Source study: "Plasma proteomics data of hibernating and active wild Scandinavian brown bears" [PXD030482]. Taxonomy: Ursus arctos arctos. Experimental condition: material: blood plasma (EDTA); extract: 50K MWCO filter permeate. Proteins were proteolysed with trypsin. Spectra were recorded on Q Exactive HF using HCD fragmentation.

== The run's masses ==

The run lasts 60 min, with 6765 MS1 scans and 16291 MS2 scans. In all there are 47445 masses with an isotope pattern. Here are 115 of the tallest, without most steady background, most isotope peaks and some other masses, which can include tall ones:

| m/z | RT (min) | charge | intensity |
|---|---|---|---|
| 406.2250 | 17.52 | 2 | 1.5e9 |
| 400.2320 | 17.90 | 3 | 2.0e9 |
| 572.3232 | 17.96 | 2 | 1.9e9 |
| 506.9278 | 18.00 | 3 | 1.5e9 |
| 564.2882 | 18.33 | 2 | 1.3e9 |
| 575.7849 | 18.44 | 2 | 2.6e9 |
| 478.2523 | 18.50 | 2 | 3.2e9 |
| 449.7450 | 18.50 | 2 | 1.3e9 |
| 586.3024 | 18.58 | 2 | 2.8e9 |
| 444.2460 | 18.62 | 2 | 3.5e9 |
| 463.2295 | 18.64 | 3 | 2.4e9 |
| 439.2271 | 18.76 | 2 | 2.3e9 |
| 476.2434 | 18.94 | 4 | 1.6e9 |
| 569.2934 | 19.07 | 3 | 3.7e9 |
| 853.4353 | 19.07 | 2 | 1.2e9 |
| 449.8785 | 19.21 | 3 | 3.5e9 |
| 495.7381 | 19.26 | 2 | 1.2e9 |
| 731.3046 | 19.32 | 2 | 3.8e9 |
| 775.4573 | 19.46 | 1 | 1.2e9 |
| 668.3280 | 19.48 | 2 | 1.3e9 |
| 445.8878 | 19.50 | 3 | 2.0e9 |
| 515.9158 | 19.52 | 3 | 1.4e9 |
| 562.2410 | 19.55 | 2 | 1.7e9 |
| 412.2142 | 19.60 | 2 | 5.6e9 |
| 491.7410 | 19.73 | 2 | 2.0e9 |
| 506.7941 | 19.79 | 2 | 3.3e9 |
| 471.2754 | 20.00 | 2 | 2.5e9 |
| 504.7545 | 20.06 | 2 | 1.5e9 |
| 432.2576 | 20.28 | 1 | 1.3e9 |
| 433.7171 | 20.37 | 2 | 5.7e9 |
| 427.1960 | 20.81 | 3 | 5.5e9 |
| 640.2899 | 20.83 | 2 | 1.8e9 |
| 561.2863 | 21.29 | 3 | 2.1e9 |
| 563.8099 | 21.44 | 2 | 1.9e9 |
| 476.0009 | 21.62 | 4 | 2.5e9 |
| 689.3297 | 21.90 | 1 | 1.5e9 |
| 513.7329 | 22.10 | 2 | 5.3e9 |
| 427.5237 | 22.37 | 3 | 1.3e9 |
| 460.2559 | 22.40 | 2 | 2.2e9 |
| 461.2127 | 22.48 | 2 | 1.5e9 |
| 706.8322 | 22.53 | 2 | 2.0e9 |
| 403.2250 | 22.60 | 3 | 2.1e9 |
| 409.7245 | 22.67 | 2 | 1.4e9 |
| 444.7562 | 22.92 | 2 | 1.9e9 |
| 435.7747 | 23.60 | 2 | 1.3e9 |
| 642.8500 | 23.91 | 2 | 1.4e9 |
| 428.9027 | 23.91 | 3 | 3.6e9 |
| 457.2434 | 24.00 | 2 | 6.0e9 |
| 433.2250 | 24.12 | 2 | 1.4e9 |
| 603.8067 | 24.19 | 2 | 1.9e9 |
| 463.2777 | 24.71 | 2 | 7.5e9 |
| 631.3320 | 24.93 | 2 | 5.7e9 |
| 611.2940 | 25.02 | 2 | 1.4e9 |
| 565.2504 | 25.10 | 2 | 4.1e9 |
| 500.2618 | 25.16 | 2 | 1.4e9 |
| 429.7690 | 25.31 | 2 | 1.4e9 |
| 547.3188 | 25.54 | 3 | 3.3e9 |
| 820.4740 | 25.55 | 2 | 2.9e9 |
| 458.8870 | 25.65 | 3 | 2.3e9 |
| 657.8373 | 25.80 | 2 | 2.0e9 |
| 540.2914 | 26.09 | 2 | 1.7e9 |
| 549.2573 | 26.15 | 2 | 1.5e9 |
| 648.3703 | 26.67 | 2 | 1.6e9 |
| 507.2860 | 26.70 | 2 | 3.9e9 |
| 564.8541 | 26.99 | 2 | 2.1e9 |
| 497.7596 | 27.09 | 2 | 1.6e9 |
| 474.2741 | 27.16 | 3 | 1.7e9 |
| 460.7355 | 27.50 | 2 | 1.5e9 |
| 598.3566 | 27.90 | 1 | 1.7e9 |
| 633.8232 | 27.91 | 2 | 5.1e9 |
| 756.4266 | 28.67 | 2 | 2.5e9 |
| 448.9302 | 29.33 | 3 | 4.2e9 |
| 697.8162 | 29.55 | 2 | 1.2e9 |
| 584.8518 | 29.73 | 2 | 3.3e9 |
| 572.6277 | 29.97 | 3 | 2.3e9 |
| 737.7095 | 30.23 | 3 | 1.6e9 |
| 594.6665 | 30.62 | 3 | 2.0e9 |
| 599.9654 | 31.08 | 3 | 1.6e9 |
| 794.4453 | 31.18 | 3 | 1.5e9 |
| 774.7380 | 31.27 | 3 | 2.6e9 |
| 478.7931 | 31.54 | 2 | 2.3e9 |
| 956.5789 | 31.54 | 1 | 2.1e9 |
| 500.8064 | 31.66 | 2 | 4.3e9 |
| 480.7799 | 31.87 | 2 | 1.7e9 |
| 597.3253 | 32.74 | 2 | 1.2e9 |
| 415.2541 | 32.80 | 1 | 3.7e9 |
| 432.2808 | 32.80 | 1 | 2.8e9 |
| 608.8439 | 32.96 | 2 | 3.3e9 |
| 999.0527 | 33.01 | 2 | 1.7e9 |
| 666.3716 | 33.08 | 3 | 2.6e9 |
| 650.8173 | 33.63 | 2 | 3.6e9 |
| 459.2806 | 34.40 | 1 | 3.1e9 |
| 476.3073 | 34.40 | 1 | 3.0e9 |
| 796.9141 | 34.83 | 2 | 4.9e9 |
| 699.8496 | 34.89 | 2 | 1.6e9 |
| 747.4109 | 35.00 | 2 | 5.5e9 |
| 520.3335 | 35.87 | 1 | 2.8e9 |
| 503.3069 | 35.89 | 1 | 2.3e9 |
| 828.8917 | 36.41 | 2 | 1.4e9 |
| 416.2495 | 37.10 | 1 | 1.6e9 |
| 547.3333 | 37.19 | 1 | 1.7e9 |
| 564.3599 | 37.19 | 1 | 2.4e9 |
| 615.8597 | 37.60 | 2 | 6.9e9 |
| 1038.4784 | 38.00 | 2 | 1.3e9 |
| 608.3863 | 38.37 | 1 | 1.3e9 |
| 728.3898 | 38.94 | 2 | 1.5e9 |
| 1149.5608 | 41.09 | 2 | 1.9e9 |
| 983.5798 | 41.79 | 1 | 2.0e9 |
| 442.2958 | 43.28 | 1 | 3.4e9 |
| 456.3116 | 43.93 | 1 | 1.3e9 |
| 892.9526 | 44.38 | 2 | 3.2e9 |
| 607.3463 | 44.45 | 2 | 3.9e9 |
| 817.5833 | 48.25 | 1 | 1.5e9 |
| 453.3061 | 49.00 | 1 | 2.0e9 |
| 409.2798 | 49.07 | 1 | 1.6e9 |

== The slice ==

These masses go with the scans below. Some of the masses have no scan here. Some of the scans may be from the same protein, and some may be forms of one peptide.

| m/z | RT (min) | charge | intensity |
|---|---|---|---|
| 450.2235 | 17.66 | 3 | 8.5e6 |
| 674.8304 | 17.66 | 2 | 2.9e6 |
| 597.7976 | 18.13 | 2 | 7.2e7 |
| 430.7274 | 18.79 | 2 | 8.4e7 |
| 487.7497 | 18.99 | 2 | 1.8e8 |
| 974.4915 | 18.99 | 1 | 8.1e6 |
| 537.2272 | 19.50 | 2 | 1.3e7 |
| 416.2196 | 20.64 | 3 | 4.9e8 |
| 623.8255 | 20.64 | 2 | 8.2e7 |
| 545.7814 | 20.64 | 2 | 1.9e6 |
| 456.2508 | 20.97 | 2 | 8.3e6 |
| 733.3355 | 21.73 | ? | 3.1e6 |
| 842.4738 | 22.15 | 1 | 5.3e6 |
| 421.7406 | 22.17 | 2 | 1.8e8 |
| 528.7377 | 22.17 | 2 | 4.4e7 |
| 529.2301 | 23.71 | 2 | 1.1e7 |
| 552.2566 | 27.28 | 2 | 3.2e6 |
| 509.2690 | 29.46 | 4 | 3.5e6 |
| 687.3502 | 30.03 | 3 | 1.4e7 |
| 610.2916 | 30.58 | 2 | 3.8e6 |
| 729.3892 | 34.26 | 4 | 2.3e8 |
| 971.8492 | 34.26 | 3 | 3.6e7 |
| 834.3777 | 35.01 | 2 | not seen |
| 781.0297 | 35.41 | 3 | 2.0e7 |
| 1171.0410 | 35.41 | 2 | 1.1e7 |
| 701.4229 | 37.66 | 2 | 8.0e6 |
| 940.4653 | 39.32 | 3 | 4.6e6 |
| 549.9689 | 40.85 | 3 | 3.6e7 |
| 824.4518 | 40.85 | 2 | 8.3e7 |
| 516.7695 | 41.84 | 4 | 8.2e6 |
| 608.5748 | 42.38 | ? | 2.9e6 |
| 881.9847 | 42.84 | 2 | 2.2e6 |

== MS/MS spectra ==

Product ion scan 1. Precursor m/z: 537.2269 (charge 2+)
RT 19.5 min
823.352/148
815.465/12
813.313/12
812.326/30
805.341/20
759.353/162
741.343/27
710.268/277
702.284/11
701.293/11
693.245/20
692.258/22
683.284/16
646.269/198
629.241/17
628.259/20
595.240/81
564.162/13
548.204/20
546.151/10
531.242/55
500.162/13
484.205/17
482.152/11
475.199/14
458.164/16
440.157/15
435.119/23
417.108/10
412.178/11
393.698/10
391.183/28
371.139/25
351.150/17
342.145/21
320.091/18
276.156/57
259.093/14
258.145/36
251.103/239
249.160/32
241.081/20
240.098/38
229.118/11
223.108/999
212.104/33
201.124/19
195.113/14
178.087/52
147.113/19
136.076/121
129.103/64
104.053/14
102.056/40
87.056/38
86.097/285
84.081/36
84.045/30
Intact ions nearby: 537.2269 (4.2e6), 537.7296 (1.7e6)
Annotated peaks: y1+ 147.113, y2+ 276.156, y3+ 391.183, y5+ 595.240, y6+ 710.268, y7+ 823.352, y7++ 412.178, b2+ 251.103, y1-H2O+ 129.103, y2-H2O+ 258.145, y5-CH4SO+ 531.242, y6-CH4SO+ 646.269, y6-H2O+ 692.258, y6-NH3+ 693.245, y7-CH4SO+ 759.353, y7-H2O+ 805.341, a2+ 223.108, int LN(+0.98)-CO 201.124, int LN(+0.98) 229.118, int N(+0.98)GM(+15.99) 320.091, int N(+0.98)GM(+15.99)D 435.119, immonium E-H2O 84.045, immonium K-NH3 84.081, immonium L/I 86.097, immonium E 102.056, immonium M 104.053, immonium Y 136.076
Possible sequences:
#1 SYLN(+0.98)GM(+15.99)DEK: 0.99

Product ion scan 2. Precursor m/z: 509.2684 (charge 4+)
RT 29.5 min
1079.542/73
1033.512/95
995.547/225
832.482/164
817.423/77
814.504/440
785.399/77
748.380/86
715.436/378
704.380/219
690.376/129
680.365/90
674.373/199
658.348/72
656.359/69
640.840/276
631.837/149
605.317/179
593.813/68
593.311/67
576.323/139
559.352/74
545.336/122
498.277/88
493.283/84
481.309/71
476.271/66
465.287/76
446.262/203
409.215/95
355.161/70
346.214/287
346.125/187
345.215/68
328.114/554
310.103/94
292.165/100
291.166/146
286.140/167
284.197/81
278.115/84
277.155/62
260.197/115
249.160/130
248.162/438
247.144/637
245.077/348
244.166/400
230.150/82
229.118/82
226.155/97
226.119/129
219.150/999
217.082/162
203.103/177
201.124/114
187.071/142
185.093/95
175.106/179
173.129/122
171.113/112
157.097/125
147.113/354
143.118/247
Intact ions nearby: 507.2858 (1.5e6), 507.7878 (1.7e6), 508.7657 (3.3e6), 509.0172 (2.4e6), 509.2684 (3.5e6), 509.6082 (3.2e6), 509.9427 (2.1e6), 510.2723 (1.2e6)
Annotated peaks: y1+ 147.113, y2+ 244.166, y3+ 345.215, y5+ 559.352, y11++ 593.311, b2+ 247.144, b3+ 346.214, b4+ 493.283, y2-H2O+ 226.155, a2+ 219.150, a4+ 465.287, int PQE 355.161, y11++ 13C 593.813
Possible sequences:
#1 VFVFPQESSTDHVTLTPK at M+2: 0.90

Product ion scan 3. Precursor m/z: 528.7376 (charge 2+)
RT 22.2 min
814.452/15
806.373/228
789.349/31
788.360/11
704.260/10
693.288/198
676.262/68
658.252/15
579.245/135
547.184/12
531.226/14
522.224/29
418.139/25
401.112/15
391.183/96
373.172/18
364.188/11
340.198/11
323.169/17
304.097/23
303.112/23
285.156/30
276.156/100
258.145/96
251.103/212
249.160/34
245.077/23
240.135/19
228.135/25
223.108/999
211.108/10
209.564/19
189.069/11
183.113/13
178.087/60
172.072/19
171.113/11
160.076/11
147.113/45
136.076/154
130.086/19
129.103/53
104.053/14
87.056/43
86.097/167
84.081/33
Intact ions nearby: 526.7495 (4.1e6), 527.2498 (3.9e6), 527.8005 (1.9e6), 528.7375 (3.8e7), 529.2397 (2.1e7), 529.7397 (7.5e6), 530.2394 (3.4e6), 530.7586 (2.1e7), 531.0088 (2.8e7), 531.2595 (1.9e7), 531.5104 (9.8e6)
Relative to scan 1, the neutral mass is about 16.98 Da lighter. The peaks in common include that scan's b2+, y1+, y2+ and y3+. Moved by the same mass: scan 1's y6+ to 693.288, y7+ to 806.373.
Annotated peaks: y1+ 147.113, y2+ 276.156, y3+ 391.183, y4+ 522.224, y5+ 579.245, y6+ 693.288, y7+ 806.373, b2+ 251.103, b3+ 364.188, y1-H2O+ 129.103, y1-NH3+ 130.086, y2-H2O+ 258.145, y3-H2O+ 373.172, y6-NH3+ 676.262, y7-H2O+ 788.360, y7-NH3+ 789.349, a2+ 223.108, int NG 172.072, int GM 189.069, int LN 228.135, int DE 245.077, int LNG 285.156, int NGM 303.112, int GMD 304.097, int NGMD 418.139, immonium K-NH3 84.081, immonium L/I 86.097, immonium N 87.056, immonium M 104.053, immonium Y 136.076
Possible sequences:
#1 SYLNGMDEK: 0.99

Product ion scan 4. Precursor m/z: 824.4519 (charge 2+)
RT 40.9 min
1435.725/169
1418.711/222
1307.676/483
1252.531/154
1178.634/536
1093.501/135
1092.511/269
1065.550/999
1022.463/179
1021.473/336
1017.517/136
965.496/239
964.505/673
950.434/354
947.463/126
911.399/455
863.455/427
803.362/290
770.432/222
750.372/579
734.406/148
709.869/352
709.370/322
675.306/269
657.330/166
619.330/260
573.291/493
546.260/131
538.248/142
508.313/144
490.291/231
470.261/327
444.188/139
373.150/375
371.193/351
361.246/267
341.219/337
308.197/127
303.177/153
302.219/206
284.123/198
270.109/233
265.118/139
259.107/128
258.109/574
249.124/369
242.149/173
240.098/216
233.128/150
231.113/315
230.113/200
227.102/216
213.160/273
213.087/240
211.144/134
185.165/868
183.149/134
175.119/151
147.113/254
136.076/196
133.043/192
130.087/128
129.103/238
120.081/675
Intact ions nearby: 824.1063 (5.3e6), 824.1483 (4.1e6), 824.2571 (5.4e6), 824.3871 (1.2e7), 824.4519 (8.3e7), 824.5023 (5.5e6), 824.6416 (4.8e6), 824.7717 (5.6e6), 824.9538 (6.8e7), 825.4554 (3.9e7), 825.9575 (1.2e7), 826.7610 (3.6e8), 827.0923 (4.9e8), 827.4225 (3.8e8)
Annotated peaks: y1+ 147.113, y3+ 361.246, y4+ 490.291, y5+ 619.330, y6+ 750.372, y7+ 863.455, y8+ 964.505, y9+ 1065.550, y10+ 1178.634, y11+ 1307.676, y12+ 1435.725, b2+ 213.160, b3+ 341.219, b4+ 470.261, y1-H2O+ 129.103, y1-NH3+ 130.087, y12-NH3+ 1418.711, y12-H2O++ 709.370, a2+ 185.165, int QE-CO 230.113, int QE-H2O 240.098, int IQ 242.149, int QE 258.109, int IQE 371.193, y12-H2O++ 13C 709.869
Possible sequences:
#1 VIQELTTLMEETLK: 0.99

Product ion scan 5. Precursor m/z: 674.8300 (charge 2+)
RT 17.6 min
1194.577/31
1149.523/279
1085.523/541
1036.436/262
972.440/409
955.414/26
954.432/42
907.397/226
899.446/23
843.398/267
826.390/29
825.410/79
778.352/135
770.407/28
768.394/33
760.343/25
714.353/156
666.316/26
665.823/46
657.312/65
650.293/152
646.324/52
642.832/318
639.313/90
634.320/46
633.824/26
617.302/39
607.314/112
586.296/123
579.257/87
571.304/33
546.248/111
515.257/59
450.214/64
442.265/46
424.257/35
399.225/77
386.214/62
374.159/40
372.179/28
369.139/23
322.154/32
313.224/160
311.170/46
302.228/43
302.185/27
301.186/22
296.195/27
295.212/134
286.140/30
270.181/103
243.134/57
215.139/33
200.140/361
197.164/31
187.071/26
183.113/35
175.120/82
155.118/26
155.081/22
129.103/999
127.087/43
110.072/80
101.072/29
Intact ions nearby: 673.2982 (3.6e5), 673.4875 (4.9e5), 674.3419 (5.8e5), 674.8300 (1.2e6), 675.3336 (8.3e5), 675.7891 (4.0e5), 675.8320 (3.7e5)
Annotated peaks: y1+ 175.120, y2+ 322.154, y3+ 450.214, y4+ 579.257, y5+ 650.293, y6+ 778.352, y7+ 907.397, y8+ 1036.436, y9+ 1149.523, y10++ 639.313, b2+ 200.140, b3+ 313.224, b4+ 442.265, b5+ 571.304, b7+ 770.407, b8+ 899.446, y3-CH4SO+ 386.214, y4-CH4SO+ 515.257, y5-CH4SO+ 586.296, y6-CH4SO+ 714.353, y6-H2O+ 760.343, y7-CH4SO+ 843.398, y8-CH4SO+ 972.440, y9-CH4SO+ 1085.523, y10-CH4SO++ 607.314, b2-NH3+ 183.113, b3-H2O+ 295.212, b3-NH3+ 296.195, b4-H2O+ 424.257, precursor-CH4SO++ 642.832, precursor-H2O++ 665.823, precursor-NH3++ 666.316, int LEE 372.179, immonium Q 101.072
Possible sequences:
#1 AKLEEQAEQM(+15.99)R: 0.99

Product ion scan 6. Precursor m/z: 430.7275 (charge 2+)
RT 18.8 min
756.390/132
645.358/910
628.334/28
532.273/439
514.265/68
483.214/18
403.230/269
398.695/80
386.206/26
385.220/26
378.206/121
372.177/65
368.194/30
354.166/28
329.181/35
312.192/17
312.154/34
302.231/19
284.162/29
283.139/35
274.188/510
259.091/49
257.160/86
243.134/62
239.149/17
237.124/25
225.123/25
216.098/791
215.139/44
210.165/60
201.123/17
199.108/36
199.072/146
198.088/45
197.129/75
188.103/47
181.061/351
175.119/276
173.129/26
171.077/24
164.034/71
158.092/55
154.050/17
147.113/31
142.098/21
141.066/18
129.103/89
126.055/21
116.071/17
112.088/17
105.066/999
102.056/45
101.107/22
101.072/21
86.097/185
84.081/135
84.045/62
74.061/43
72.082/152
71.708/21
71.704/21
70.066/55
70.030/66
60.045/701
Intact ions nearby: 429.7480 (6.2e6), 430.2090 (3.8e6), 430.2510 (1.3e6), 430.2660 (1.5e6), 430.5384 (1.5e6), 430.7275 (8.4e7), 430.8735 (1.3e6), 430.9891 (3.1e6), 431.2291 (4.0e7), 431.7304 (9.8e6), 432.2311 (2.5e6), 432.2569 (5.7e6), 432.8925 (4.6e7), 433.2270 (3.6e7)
Annotated peaks: y1+ 175.119, y2+ 274.188, y3+ 403.230, y4+ 532.273, y5+ 645.358, b2+ 216.098, b3+ 329.181, y1-NH3+ 158.092, y2-NH3+ 257.160, y3-H2O+ 385.220, y3-NH3+ 386.206, y4-H2O+ 514.265, y5-NH3+ 628.334, y6-NH3+ 756.390, y6-H2O++ 378.206, b2-H2O+ 198.088, b2-NH3+ 199.072, b3-NH3+ 312.154, a1+ 60.045, a2+ 188.103, int LE-CO 215.139, int LE-H2O 225.123, int LE 243.134, int EE 259.091, int LEE-H2O 354.166, int LEE 372.177, immonium V 72.082, immonium E-H2O 84.045, immonium L/I 86.097, immonium Q 101.072, immonium E 102.056, immonium R-NH3 112.088
Possible sequences:
#1 SQLEEVR: 0.99

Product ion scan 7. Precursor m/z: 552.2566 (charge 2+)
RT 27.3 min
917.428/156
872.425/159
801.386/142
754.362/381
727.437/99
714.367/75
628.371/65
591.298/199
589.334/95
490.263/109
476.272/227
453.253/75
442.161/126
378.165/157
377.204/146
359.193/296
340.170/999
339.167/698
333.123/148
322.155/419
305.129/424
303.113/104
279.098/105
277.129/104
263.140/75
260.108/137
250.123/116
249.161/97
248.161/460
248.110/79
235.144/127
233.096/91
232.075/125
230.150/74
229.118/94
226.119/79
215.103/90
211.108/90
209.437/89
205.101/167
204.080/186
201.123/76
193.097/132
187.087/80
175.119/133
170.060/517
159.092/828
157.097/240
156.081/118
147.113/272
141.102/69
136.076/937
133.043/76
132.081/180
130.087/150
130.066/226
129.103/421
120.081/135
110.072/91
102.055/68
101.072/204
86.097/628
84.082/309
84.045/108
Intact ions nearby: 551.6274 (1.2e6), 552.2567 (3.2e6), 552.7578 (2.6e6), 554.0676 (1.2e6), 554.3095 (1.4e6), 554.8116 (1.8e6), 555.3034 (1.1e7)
Annotated peaks: y1+ 147.113, y2+ 248.161, y3+ 377.204, y4+ 476.272, y5+ 591.298, y6+ 754.362, y7+ 917.428, y1-H2O+ 129.103, y1-NH3+ 130.087, y2-H2O+ 230.150, y3-H2O+ 359.193, a2+ 322.155, int YDV 378.165, int YYD 442.161, immonium E-H2O 84.045, immonium K-NH3 84.082, immonium E 102.055, immonium Y 136.076, immonium W 159.092
Possible sequences:
#1 WYYDVETK: 0.99

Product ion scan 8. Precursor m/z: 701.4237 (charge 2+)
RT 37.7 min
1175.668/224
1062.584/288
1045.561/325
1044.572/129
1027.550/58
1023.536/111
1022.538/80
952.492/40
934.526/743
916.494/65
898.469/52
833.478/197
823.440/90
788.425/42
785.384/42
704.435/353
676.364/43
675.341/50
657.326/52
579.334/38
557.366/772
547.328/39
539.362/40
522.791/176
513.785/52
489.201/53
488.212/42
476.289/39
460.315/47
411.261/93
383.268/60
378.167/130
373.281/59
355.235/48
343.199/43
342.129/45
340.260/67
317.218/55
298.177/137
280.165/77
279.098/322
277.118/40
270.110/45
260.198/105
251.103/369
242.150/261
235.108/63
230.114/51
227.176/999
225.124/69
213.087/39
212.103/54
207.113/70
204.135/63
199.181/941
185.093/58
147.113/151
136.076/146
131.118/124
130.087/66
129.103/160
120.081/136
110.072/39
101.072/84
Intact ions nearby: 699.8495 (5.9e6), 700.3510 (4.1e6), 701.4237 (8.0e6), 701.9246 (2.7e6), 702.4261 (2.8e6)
Annotated peaks: y1+ 147.113, y2+ 260.198, y3+ 373.281, y4+ 460.315, y5+ 557.366, y6+ 704.435, y7+ 833.478, y8+ 934.526, y9+ 1062.584, y10+ 1175.668, b2+ 227.176, b3+ 340.260, y1-H2O+ 129.103, y1-NH3+ 130.087, y5-H2O+ 539.362, y9-H2O+ 1044.572, y9-NH3+ 1045.561, y9-H2O++ 522.791, y10-H2O++ 579.334, a2+ 199.181, int PS 185.093, int QT-H2O 212.103, int QT 230.114, int IQ 242.150, int EF 277.118, int PSL-H2O 280.165, int PSL 298.177, int IQT 343.199, int LIQ 355.235, int TEF 378.167, int PSLL 411.261, immonium Q 101.072, immonium F 120.081
Possible sequences:
#1 LLIQTEFPSLLK: 0.99

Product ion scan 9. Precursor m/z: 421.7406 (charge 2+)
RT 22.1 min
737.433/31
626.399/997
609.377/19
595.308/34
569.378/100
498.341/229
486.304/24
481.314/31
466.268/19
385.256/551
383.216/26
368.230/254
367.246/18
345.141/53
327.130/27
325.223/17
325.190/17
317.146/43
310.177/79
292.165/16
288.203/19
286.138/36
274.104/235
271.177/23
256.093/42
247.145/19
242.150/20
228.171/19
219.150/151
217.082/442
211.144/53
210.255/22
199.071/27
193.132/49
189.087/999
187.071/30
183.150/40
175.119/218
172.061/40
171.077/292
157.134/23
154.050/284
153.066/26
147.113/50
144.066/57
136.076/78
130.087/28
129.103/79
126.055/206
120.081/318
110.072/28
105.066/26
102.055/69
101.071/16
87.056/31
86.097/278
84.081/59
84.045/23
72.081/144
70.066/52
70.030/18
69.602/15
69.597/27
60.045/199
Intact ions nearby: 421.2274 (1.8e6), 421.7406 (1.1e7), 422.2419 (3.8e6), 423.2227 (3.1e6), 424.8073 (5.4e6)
Annotated peaks: y1+ 175.119, y2+ 288.203, y3+ 385.256, y4+ 498.341, y5+ 569.378, y6+ 626.399, b2+ 217.082, b3+ 274.104, b4+ 345.141, y2-NH3+ 271.177, y3-H2O+ 367.246, y3-NH3+ 368.230, y4-NH3+ 481.314, y6-NH3+ 609.377, y7-H2O+ 737.433, b2-H2O+ 199.071, b3-H2O+ 256.093, b4-H2O+ 327.130, a1+ 60.045, a2+ 189.087, a4+ 317.146, int LP-CO 183.150, int EG 187.071, int LP 211.144, int GAL 242.150, immonium P 70.066, immonium E-H2O 84.045, immonium L/I 86.097, immonium E 102.055
Possible sequences:
#1 SEGALPLR: 0.99

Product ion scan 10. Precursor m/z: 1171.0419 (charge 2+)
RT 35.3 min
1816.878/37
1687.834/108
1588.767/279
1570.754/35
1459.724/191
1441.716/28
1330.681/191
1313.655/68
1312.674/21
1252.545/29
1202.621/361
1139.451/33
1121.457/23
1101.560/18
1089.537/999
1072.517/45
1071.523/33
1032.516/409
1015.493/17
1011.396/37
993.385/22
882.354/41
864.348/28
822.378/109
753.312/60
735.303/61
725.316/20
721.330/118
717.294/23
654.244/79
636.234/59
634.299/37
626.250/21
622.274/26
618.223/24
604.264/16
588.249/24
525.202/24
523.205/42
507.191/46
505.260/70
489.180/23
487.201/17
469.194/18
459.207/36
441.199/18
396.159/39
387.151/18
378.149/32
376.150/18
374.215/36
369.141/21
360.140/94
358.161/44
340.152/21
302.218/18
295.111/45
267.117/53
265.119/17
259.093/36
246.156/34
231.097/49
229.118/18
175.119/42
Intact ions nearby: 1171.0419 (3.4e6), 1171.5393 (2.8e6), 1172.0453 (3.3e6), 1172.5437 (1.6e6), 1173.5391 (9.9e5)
Annotated peaks: y1+ 175.119, y2+ 246.156, y3+ 374.215, y4+ 505.260, y5+ 634.299, y6+ 721.330, y7+ 822.378, y9+ 1032.516, y10+ 1089.537, y11+ 1202.621, y12+ 1330.681, y13+ 1459.724, y14+ 1588.767, y15+ 1687.834, y16+ 1816.878, b2+ 295.111, b3+ 396.159, b4+ 525.202, b5+ 654.244, b6+ 753.312, b7+ 882.354, b8+ 1011.396, b9+ 1139.451, b10+ 1252.545, y9-NH3+ 1015.493, y10-H2O+ 1071.523, y10-NH3+ 1072.517, y12-H2O+ 1312.674, y12-NH3+ 1313.655, y13-H2O+ 1441.716, y14-H2O+ 1570.754, b3-H2O+ 378.149, b4-H2O+ 507.191, b5-H2O+ 636.234, b6-H2O+ 735.303, b7-H2O+ 864.348, b8-H2O+ 993.385, b9-H2O+ 1121.457, a2+ 267.117, a5+ 626.250, a6+ 725.316, int EV 229.118, int TE 231.097, int EE 259.093, int YT 265.119, int EEV-H2O 340.152, int EEV 358.161, int TEE 360.140, int EEQ-H2O 369.141, int EEQ 387.151, int TEEV 459.207, int EEVE 487.201, int YTEE 523.205
Possible sequences:
#1 MYTEEVEEQLGPLTSEMQAR: 0.99

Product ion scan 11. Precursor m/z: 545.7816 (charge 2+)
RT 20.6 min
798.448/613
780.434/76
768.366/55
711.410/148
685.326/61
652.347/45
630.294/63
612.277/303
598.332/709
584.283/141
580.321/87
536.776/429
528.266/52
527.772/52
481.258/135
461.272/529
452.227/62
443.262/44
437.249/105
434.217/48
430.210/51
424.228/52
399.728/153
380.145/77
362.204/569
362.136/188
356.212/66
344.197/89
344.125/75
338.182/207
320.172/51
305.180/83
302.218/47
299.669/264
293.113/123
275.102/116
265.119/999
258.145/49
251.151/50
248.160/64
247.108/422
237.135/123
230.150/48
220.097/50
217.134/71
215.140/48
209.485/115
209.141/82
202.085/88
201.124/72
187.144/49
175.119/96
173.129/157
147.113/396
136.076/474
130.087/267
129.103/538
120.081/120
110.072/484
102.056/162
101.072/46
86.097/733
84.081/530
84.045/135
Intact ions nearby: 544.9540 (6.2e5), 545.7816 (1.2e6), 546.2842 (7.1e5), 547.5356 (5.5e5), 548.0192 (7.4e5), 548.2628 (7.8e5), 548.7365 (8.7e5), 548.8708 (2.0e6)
Annotated peaks: y1+ 147.113, y2+ 248.160, y3+ 305.180, y4+ 362.204, y5+ 461.272, y6+ 598.332, y6++ 299.669, y7+ 711.410, y7++ 356.212, y8+ 798.448, y8++ 399.728, y9++ 481.258, b2+ 293.113, b3+ 380.145, b5+ 630.294, y1-H2O+ 129.103, y1-NH3+ 130.087, y2-H2O+ 230.150, y4-H2O+ 344.197, y5-H2O+ 443.262, y6-H2O+ 580.321, y8-H2O+ 780.434, b2-H2O+ 275.102, b3-H2O+ 362.136, b5-H2O+ 612.277, b7-H2O+ 768.366, a1+ 102.056, a2+ 265.119, precursor-H2O++ 536.776, int SL-CO 173.129, int SL 201.124, int HV-CO 209.141, int HV 237.135, int LH 251.151, int SLH-H2O 320.172, int SLH 338.182, int SLHV 437.249, immonium E-H2O 84.045, immonium K-NH3 84.081, immonium L/I 86.097, immonium H 110.072, immonium Y 136.076
Possible sequences:
#1 EYSLHVGGTK: 0.99

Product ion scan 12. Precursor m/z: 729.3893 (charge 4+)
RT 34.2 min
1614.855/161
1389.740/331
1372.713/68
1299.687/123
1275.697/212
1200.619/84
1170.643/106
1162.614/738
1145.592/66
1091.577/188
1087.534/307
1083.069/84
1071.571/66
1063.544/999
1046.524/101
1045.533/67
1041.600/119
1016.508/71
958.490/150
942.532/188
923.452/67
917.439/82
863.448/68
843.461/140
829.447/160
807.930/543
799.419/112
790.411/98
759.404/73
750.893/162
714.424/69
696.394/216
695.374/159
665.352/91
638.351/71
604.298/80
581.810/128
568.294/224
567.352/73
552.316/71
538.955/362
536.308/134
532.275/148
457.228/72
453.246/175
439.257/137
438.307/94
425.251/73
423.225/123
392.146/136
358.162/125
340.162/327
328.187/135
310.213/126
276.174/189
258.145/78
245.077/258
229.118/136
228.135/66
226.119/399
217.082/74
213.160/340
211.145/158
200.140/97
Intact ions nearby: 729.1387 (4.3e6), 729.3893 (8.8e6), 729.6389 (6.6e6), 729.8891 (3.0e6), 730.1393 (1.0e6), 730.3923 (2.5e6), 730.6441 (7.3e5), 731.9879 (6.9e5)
Annotated peaks: none made
Possible sequences: unknown

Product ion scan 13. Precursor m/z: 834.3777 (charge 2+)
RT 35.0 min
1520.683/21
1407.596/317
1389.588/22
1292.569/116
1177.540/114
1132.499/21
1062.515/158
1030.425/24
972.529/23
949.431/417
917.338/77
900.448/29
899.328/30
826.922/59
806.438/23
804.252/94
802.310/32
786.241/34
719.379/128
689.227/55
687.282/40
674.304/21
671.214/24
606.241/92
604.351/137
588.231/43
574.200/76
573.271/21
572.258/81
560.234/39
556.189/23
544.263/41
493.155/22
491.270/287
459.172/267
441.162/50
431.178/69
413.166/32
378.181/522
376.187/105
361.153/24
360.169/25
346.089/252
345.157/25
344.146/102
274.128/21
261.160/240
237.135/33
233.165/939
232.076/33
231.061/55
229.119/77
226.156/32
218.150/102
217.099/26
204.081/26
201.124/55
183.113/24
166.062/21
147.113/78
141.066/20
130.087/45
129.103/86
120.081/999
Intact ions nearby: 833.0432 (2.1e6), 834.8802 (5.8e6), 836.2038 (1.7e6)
Annotated peaks: y1+ 147.113, y2+ 218.150, y3+ 378.181, y4+ 491.270, y5+ 604.351, y6+ 719.379, y8+ 949.431, y9+ 1062.515, y10+ 1177.540, y11+ 1292.569, y12+ 1407.596, y13+ 1520.683, b2+ 261.160, b3+ 376.187, b5+ 606.241, y1-H2O+ 129.103, y1-NH3+ 130.087, y2-NH3+ 201.124, y3-H2O+ 360.169, y3-NH3+ 361.153, y12-H2O+ 1389.588, b5-H2O+ 588.231, a2+ 233.165, int C(+57.02)A-CO 204.081, int LD 229.119, int DD 231.061, int C(+57.02)A 232.076, int LDD 344.146, int IC(+57.02)A 345.157, int DDD 346.089, int LDDD 459.172, immonium F 120.081
Possible sequences:
#1 FLDDDIDDDIIC(+57.02)AK: 0.99

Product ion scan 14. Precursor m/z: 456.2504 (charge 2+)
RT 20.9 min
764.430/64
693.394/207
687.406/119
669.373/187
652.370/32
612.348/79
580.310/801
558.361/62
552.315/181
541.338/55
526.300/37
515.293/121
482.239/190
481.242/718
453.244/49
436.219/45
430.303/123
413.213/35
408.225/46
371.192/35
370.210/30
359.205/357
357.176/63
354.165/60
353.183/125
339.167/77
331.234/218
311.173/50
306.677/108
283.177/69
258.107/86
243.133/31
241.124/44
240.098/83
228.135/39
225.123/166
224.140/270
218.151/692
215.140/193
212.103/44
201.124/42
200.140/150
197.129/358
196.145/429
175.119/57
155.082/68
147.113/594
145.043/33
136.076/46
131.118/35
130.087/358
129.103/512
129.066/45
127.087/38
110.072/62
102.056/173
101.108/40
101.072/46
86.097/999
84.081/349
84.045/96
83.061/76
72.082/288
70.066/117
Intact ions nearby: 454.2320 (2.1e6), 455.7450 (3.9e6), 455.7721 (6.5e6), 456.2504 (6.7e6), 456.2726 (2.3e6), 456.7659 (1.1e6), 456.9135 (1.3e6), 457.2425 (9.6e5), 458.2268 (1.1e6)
Annotated peaks: y1+ 175.119, y3+ 359.205, y5+ 515.293, y6+ 612.348, y6++ 306.677, y7+ 669.373, b2+ 243.133, b2-H2O+ 225.123, b5-H2O+ 436.219, a1+ 102.056, a2+ 215.140, int GPG 212.103, int GPGV 311.173, immonium P 70.066, immonium V 72.082, immonium E-H2O 84.045, immonium L/I 86.097
Possible sequences:
#1 ELGPGVPSR: 0.99

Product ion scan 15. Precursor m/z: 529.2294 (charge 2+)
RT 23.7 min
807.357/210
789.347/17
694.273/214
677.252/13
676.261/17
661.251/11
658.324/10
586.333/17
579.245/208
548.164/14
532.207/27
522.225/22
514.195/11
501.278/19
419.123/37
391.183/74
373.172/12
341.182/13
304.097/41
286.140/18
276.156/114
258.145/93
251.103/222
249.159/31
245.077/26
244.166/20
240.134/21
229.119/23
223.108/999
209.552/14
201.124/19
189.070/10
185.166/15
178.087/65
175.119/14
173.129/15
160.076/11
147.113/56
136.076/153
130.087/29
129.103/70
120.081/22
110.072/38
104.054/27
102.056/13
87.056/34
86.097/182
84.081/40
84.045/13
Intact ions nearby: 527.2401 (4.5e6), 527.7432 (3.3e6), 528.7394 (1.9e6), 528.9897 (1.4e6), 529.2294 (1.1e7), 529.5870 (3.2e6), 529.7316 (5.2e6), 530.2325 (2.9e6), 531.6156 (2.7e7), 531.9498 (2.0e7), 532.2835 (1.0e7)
Against scan 3, the neutral mass is about 0.98 Da heavier. Shared peaks include scan 3's b2+, y1+, y2+, y3+, y4+ and y5+. Moved by the same mass: that scan's y6+ to 694.273, y7+ to 807.357.
Annotated peaks: y1+ 147.113, y2+ 276.156, y3+ 391.183, y4+ 522.225, y5+ 579.245, y6+ 694.273, y7+ 807.357, b2+ 251.103, y1-H2O+ 129.103, y1-NH3+ 130.087, y2-H2O+ 258.145, y3-H2O+ 373.172, y6-H2O+ 676.261, y6-NH3+ 677.252, y7-H2O+ 789.347, a2+ 223.108, int GM 189.070, int LN(+0.98)-CO 201.124, int LN(+0.98) 229.119, int DE 245.077, int LN(+0.98)G 286.140, int N(+0.98)GM 304.097, int N(+0.98)GMD 419.123, immonium E-H2O 84.045, immonium K-NH3 84.081, immonium L/I 86.097, immonium E 102.056, immonium M 104.054, immonium Y 136.076
Possible sequences:
#1 SYLN(+0.98)GMDEK: 0.99

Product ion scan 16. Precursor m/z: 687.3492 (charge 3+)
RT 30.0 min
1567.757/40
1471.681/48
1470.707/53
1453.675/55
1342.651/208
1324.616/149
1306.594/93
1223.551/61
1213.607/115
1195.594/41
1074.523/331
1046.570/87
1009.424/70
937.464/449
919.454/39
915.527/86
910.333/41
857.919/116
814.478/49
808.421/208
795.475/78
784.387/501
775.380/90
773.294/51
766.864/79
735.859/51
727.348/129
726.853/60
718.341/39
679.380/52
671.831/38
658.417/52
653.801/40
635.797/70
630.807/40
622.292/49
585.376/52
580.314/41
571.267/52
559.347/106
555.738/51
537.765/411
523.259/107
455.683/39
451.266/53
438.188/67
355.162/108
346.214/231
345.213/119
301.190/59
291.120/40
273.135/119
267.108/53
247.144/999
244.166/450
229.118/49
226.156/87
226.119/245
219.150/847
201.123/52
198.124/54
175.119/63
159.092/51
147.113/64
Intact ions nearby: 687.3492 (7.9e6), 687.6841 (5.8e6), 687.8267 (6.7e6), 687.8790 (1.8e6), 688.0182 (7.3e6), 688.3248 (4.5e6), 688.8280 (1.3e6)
Annotated peaks: y1+ 147.113, y2+ 244.166, y3+ 345.213, y5+ 559.347, y6+ 658.417, y7+ 795.475, y11+ 1213.607, y12+ 1342.651, y12++ 671.831, y13+ 1470.707, y13++ 735.859, y14+ 1567.757, y14++ 784.387, y15++ 857.919, b2+ 247.144, b3+ 346.214, y2-H2O+ 226.156, y11-H2O+ 1195.594, y13-NH3+ 1453.675, y13-H2O++ 726.853, y13-NH3++ 727.348, y14-H2O++ 775.380, a2+ 219.150, int PQ-CO 198.124, int VT 201.123, int PQ 226.119, int PQE 355.162, int HVTL 451.266
Possible sequences:
#1 VFVFPQESS(+27.99)TDHVTLTPK: 0.35
#2 VFVFPQES(+27.99)STDHVTLTPK: 0.35
#3 VFVFPQESST(+27.99)DHVTLTPK: 0.15
Same sequence; the site is what is uncertain.

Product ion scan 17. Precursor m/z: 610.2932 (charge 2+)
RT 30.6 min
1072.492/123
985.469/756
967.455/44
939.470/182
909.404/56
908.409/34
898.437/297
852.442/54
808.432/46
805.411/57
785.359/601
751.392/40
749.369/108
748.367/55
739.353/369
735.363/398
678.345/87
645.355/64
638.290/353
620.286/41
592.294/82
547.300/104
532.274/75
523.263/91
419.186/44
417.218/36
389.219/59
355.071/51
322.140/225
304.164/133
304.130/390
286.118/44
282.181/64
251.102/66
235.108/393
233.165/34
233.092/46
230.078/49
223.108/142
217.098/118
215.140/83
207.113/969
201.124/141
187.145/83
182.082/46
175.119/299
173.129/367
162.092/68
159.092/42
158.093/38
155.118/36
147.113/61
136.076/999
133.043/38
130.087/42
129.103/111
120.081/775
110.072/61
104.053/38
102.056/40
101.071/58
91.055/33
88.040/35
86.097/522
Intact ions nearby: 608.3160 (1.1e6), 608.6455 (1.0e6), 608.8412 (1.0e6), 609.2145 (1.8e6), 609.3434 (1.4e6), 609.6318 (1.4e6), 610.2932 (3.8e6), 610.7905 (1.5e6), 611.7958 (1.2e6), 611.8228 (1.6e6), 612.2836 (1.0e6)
Annotated peaks: y1+ 175.119, y4+ 523.263, y5+ 638.290, y6+ 785.359, y7+ 898.437, y8+ 985.469, b2+ 235.108, b3+ 322.140, y1-NH3+ 158.093, y8-H2O+ 967.455, b2-H2O+ 217.098, b3-H2O+ 304.130, b4-H2O+ 417.218, a2+ 207.113, int SL-CO 173.129, int SL 201.124, int YS-CO 223.108, int YS-H2O 233.092, int YS 251.102, immonium L/I 86.097, immonium F 120.081, immonium Y 136.076
Possible sequences:
#1 AYSLFS(+27.99)YNAR: 0.90

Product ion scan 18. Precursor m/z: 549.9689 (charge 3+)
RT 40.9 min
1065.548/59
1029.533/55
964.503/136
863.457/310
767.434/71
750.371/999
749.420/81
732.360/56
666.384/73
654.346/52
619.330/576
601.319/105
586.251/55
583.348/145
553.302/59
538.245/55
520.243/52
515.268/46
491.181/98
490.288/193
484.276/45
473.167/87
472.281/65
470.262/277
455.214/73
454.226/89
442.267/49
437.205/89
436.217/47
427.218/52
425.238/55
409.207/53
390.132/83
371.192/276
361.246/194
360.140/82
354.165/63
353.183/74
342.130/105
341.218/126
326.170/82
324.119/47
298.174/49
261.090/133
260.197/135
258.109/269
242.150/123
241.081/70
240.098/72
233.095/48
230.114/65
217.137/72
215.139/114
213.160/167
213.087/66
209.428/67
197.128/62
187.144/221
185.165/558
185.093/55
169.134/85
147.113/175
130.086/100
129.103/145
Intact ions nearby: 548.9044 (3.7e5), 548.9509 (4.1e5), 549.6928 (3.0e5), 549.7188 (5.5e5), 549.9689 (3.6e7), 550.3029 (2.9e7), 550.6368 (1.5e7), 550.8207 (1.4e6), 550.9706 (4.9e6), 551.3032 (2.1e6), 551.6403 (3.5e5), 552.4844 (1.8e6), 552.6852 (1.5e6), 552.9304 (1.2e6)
The same neutral mass as scan 4, in a different charge state and at about the same time. Recurring here: scan 4's y1+, y3+, y4+, y5+, y6+, y7+, y8+ and y9+.
Annotated peaks: y1+ 147.113, y2+ 260.197, y3+ 361.246, y4+ 490.288, y5+ 619.330, y6+ 750.371, y7+ 863.457, y8+ 964.503, y9+ 1065.548, y11++ 654.346, b2+ 213.160, b3+ 341.218, b4+ 470.262, b5+ 583.348, y1-H2O+ 129.103, y1-NH3+ 130.086, y4-H2O+ 472.281, y5-H2O+ 601.319, y6-H2O+ 732.360, b6-H2O+ 666.384, b7-H2O+ 767.434, a2+ 185.165, a4+ 442.267, int LT-CO 187.144, int LT-H2O 197.128, int LT 215.139, int QE-CO 230.114, int ME-CO 233.095, int QE-H2O 240.098, int IQ 242.150, int QE 258.109, int ME 261.090, int EET-H2O 342.130, int IQE-H2O 353.183, int EET 360.140, int IQE 371.192, int MEE 390.132, int IQEL 484.276, int MEET 491.181
Possible sequences:
#1 VIQELTTLMEETLK: 0.99

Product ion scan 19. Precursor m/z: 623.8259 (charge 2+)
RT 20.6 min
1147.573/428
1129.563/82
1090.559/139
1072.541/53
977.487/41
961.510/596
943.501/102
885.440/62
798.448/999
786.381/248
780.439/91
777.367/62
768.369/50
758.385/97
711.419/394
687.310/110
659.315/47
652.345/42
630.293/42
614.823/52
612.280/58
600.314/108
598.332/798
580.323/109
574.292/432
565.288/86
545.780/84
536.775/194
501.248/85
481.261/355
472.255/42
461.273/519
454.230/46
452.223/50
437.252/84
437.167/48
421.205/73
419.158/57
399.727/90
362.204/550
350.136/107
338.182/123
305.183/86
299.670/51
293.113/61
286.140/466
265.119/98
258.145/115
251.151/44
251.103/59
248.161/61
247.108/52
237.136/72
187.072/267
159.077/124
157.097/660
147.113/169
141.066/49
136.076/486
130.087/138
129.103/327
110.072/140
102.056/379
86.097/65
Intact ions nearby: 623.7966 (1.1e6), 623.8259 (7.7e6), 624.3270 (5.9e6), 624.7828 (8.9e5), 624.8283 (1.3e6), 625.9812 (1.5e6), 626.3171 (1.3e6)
Against scan 11, the neutral mass is about 156.09 Da heavier. The two peak together, so the shorter may have broken off the longer in the ion source. Shared peaks include that scan's y4+, y5+, y6+, y6++, y7+, y8+, y8++ and y9++. Moved by the same mass: scan 11's b5+ to 786.381 (b7+ here).
Annotated peaks: y1+ 147.113, y2+ 248.161, y3+ 305.183, y4+ 362.204, y5+ 461.273, y6+ 598.332, y6++ 299.670, y7+ 711.419, y8+ 798.448, y8++ 399.727, y9+ 961.510, y9++ 481.261, y10+ 1090.559, y10++ 545.780, y11+ 1147.573, y11++ 574.292, b2+ 157.097, b3+ 286.140, b7+ 786.381, b8+ 885.440, y1-NH3+ 130.087, y6-H2O+ 580.323, y8-H2O+ 780.439, y9-H2O+ 943.501, y9-H2O++ 472.255, y10-H2O+ 1072.541, y10-H2O++ 536.775, y11-H2O+ 1129.563, y11-H2O++ 565.288, b7-H2O+ 768.369, a2+ 129.103, a3+ 258.145, a7+ 758.385, precursor-H2O++ 614.823, int GT-H2O 141.066, int GT 159.077, int GE 187.072, int HV 237.136, int YS 251.103, int LH 251.151, int EY-CO 265.119, int EY 293.113, int SLH 338.182, int GEY 350.136, int GEYS 437.167, int SLHV 437.252, int YSLH 501.248, immonium L/I 86.097, immonium E 102.056, immonium H 110.072, immonium Y 136.076
Possible sequences:
#1 VGEYSLHVGGTK: 0.99

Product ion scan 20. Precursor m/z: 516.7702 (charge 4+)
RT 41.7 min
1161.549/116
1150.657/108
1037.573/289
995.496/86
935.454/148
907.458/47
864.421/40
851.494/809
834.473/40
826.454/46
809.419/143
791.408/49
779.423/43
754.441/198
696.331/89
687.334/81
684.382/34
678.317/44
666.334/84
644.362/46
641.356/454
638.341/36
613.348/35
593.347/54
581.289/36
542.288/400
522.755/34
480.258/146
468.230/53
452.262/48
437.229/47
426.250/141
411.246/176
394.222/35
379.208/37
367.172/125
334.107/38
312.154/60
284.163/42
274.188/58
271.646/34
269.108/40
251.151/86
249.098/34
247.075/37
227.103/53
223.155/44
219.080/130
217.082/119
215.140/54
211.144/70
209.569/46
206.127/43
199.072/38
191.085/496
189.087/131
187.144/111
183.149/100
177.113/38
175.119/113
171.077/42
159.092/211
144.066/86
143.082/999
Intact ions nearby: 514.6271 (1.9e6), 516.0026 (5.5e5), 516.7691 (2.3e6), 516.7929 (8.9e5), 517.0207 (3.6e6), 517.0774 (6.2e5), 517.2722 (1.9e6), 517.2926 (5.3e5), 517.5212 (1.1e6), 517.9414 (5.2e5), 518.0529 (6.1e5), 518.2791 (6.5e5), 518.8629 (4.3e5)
Annotated peaks: y1+ 175.119, y2+ 274.188, y3+ 411.246, y3++ 206.127, y4+ 542.288, y4++ 271.646, y5+ 641.356, y6+ 754.441, y7+ 851.494, y7++ 426.250, y8+ 1037.573, y9+ 1150.657, y10++ 644.362, b2+ 219.080, b3+ 334.107, y3-NH3+ 394.222, y7-NH3+ 834.473, a2+ 191.085, int PL-CO 183.149, int TI-CO 187.144, int DT-CO 189.087, int DT-H2O 199.072, int PL 211.144, int TI 215.140, int DT 217.082, int HL-CO 223.155, int MD 247.075, int HL 251.151, int MH 269.108, int TQH 367.172, int QHL 379.208, int HLW 437.229, int ITQH 480.258, immonium W 159.092
Possible sequences:
#1 SMDTITQHLWPLVMHVR: 0.99

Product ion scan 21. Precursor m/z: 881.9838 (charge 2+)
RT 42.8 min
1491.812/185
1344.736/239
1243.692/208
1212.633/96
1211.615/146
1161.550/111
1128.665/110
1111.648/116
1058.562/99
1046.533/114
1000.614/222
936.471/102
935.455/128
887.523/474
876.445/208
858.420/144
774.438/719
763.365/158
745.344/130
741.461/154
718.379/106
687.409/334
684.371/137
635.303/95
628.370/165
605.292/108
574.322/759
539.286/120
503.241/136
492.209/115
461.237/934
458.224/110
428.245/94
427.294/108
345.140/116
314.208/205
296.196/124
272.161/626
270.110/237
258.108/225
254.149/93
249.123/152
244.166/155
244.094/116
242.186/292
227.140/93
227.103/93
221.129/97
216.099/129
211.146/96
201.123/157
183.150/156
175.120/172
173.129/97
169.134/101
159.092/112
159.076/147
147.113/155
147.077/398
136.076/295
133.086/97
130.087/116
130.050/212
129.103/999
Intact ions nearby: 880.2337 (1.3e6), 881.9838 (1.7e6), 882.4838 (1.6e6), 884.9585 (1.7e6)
Annotated peaks: y1+ 147.077, y4+ 461.237, y5+ 574.322, y6+ 687.409, y7+ 774.438, y8+ 887.523, y9+ 1000.614, y10+ 1128.665, y11+ 1243.692, y12+ 1344.736, y13+ 1491.812, b2+ 159.076, b3+ 272.161, b6+ 635.303, b7+ 763.365, b8+ 876.445, y1-NH3+ 130.050, y2-H2O+ 258.108, y10-NH3+ 1111.648, b3-H2O+ 254.149, b10-H2O+ 1058.562, a3+ 244.166, int LS-CO 173.129, int LS 201.123, int DQ-CO 216.099, int FT-CO 221.129, int LK 242.186, int DQ 244.094, int FT 249.123, int LLS-H2O 296.196, int LLS 314.208, int TDQ 345.140, int LLSI 427.294, int TDQL 458.224, int FTDQ 492.209
Possible sequences:
#1 TGIFTDQLLSILKGEQ: 0.99

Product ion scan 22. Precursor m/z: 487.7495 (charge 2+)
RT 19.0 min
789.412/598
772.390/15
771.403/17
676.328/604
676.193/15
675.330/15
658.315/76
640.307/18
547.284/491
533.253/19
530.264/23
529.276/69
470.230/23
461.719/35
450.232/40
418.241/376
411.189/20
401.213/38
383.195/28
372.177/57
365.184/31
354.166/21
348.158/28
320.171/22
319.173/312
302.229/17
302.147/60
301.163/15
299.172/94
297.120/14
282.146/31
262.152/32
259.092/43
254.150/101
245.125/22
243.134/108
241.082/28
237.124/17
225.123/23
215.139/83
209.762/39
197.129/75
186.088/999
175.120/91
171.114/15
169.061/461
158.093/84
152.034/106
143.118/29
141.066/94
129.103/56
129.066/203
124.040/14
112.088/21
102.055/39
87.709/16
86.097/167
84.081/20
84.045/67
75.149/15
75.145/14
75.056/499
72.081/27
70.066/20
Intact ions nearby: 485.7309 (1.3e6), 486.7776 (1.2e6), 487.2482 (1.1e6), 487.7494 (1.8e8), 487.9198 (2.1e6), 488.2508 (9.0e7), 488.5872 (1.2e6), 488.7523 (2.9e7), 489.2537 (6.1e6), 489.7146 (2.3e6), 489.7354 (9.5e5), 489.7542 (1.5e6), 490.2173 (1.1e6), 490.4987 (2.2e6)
Annotated peaks: y1+ 175.120, y2+ 262.152, y3+ 319.173, y4+ 418.241, y5+ 547.284, y6+ 676.328, y7+ 789.412, b2+ 186.088, b3+ 299.172, y2-NH3+ 245.125, y3-H2O+ 301.163, y3-NH3+ 302.147, y4-NH3+ 401.213, y5-H2O+ 529.276, y5-NH3+ 530.264, y6-H2O+ 658.315, y7-H2O+ 771.403, y7-NH3+ 772.390, y8-H2O++ 450.232, b2-NH3+ 169.061, b3-NH3+ 282.146, b4-NH3+ 411.189, a2+ 158.093, int LE-CO 215.139, int LE-H2O 225.123, int EE-H2O 241.082, int LE 243.134, int EE 259.092, int LEE-H2O 354.166, int LEE 372.177, immonium V 72.081, immonium E-H2O 84.045, immonium L/I 86.097, immonium E 102.055, immonium R-NH3 112.088
Possible sequences:
#1 GQLEEVGSR: 0.99

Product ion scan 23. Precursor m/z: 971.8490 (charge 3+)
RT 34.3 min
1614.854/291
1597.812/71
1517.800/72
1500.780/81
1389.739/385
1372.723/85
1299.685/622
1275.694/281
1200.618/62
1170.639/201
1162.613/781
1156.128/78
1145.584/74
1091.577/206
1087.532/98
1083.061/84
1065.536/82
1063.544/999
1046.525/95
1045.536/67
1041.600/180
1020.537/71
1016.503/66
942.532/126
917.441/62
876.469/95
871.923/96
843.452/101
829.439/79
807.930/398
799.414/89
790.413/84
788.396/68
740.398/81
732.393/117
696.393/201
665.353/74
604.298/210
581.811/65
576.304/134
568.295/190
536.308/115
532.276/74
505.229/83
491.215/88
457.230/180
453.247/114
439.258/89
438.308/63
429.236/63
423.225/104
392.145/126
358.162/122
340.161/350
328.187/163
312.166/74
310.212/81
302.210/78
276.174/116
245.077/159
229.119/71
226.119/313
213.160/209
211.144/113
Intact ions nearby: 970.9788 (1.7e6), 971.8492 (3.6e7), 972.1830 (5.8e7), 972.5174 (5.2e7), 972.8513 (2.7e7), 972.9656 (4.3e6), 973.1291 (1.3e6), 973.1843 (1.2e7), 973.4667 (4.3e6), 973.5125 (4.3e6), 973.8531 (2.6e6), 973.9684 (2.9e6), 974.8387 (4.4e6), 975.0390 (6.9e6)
Annotated peaks: none made
Possible sequences: not identified

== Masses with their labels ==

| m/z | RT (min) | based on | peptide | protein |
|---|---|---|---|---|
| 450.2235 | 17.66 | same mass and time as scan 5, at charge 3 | AKLEEQAEQM(+15.99)R | APOE |
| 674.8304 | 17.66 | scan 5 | AKLEEQAEQM(+15.99)R | APOE |
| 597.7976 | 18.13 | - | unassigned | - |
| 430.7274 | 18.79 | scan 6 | SQLEEVR | APOE |
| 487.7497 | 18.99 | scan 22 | GQLEEVGSR | APOE |
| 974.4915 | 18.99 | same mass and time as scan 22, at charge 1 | GQLEEVGSR | APOE |
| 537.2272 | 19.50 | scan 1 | SYLN(+0.98)GM(+15.99)DEK | APOC2 |
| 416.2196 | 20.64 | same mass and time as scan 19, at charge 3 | VGEYSLHVGGTK | APCS |
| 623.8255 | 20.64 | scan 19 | VGEYSLHVGGTK | APCS |
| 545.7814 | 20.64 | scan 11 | EYSLHVGGTK | APCS |
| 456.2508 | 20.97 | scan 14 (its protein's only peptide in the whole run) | ELGPGVPSR | Ig-like domain-containing protein (A0A452RJH2) (rests on one peptide) |
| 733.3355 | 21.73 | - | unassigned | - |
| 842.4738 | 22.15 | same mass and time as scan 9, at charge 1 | SEGALPLR | APOE |
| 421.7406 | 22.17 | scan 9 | SEGALPLR | APOE |
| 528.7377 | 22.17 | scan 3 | SYLNGMDEK | APOC2 |
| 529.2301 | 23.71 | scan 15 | SYLN(+0.98)GMDEK | APOC2 |
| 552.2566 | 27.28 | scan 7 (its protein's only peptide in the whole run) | WYYDVETK | COL6A3 (rests on one peptide) |
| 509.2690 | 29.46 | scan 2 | VFVFPQESSTDHVTLTPK at M+2 | APCS |
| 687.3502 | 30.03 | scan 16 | VFVFPQESS(+27.99)TDHVTLTPK (site uncertain) | APCS |
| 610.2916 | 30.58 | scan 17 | AYSLFS(+27.99)YNAR | APCS |
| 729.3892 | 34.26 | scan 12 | unassigned | - |
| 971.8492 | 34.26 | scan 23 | unassigned | - |
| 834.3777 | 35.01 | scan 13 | FLDDDIDDDIIC(+57.02)AK | Glycosyl hydrolases family 22 (GH22) domain-containing protein (A0A452SSC5) |
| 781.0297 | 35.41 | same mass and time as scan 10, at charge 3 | MYTEEVEEQLGPLTSEMQAR | APOE |
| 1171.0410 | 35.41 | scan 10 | MYTEEVEEQLGPLTSEMQAR | APOE |
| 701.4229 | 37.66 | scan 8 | LLIQTEFPSLLK | S100G |
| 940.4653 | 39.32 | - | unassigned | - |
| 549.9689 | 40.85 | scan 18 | VIQELTTLMEETLK | APOE |
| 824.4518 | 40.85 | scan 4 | VIQELTTLMEETLK | APOE |
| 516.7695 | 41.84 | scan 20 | SMDTITQHLWPLVMHVR | APOE |
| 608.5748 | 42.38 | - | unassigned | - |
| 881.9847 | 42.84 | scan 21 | TGIFTDQLLSILKGEQ | APOC2 |

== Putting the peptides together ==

- Scans 1, 3, 15 and 21: 2 peptides of Apolipoprotein C-II (APOC2, A0A452QJS6, Ursus americanus). These scans cover residues 61-69 and 85-100 of its 100 residues.
- Scans 2, 11, 16, 17 and 19: 4 peptides of Pentraxin family member (APCS, A0A452RBJ4, Ursus americanus). These scans cover residues 27-44, 65-74 and 87-98 of its 224 residues.
- Scans 4, 5, 6, 9, 10, 18, 20 and 22: 7 peptides of Apolipoprotein E (APOE, A0A384BKM2, Ursus maritimus). These scans cover residues 80-93, 97-116, 197-213, 221-228, 240-248, 251-257 and 265-275 of its 323 residues.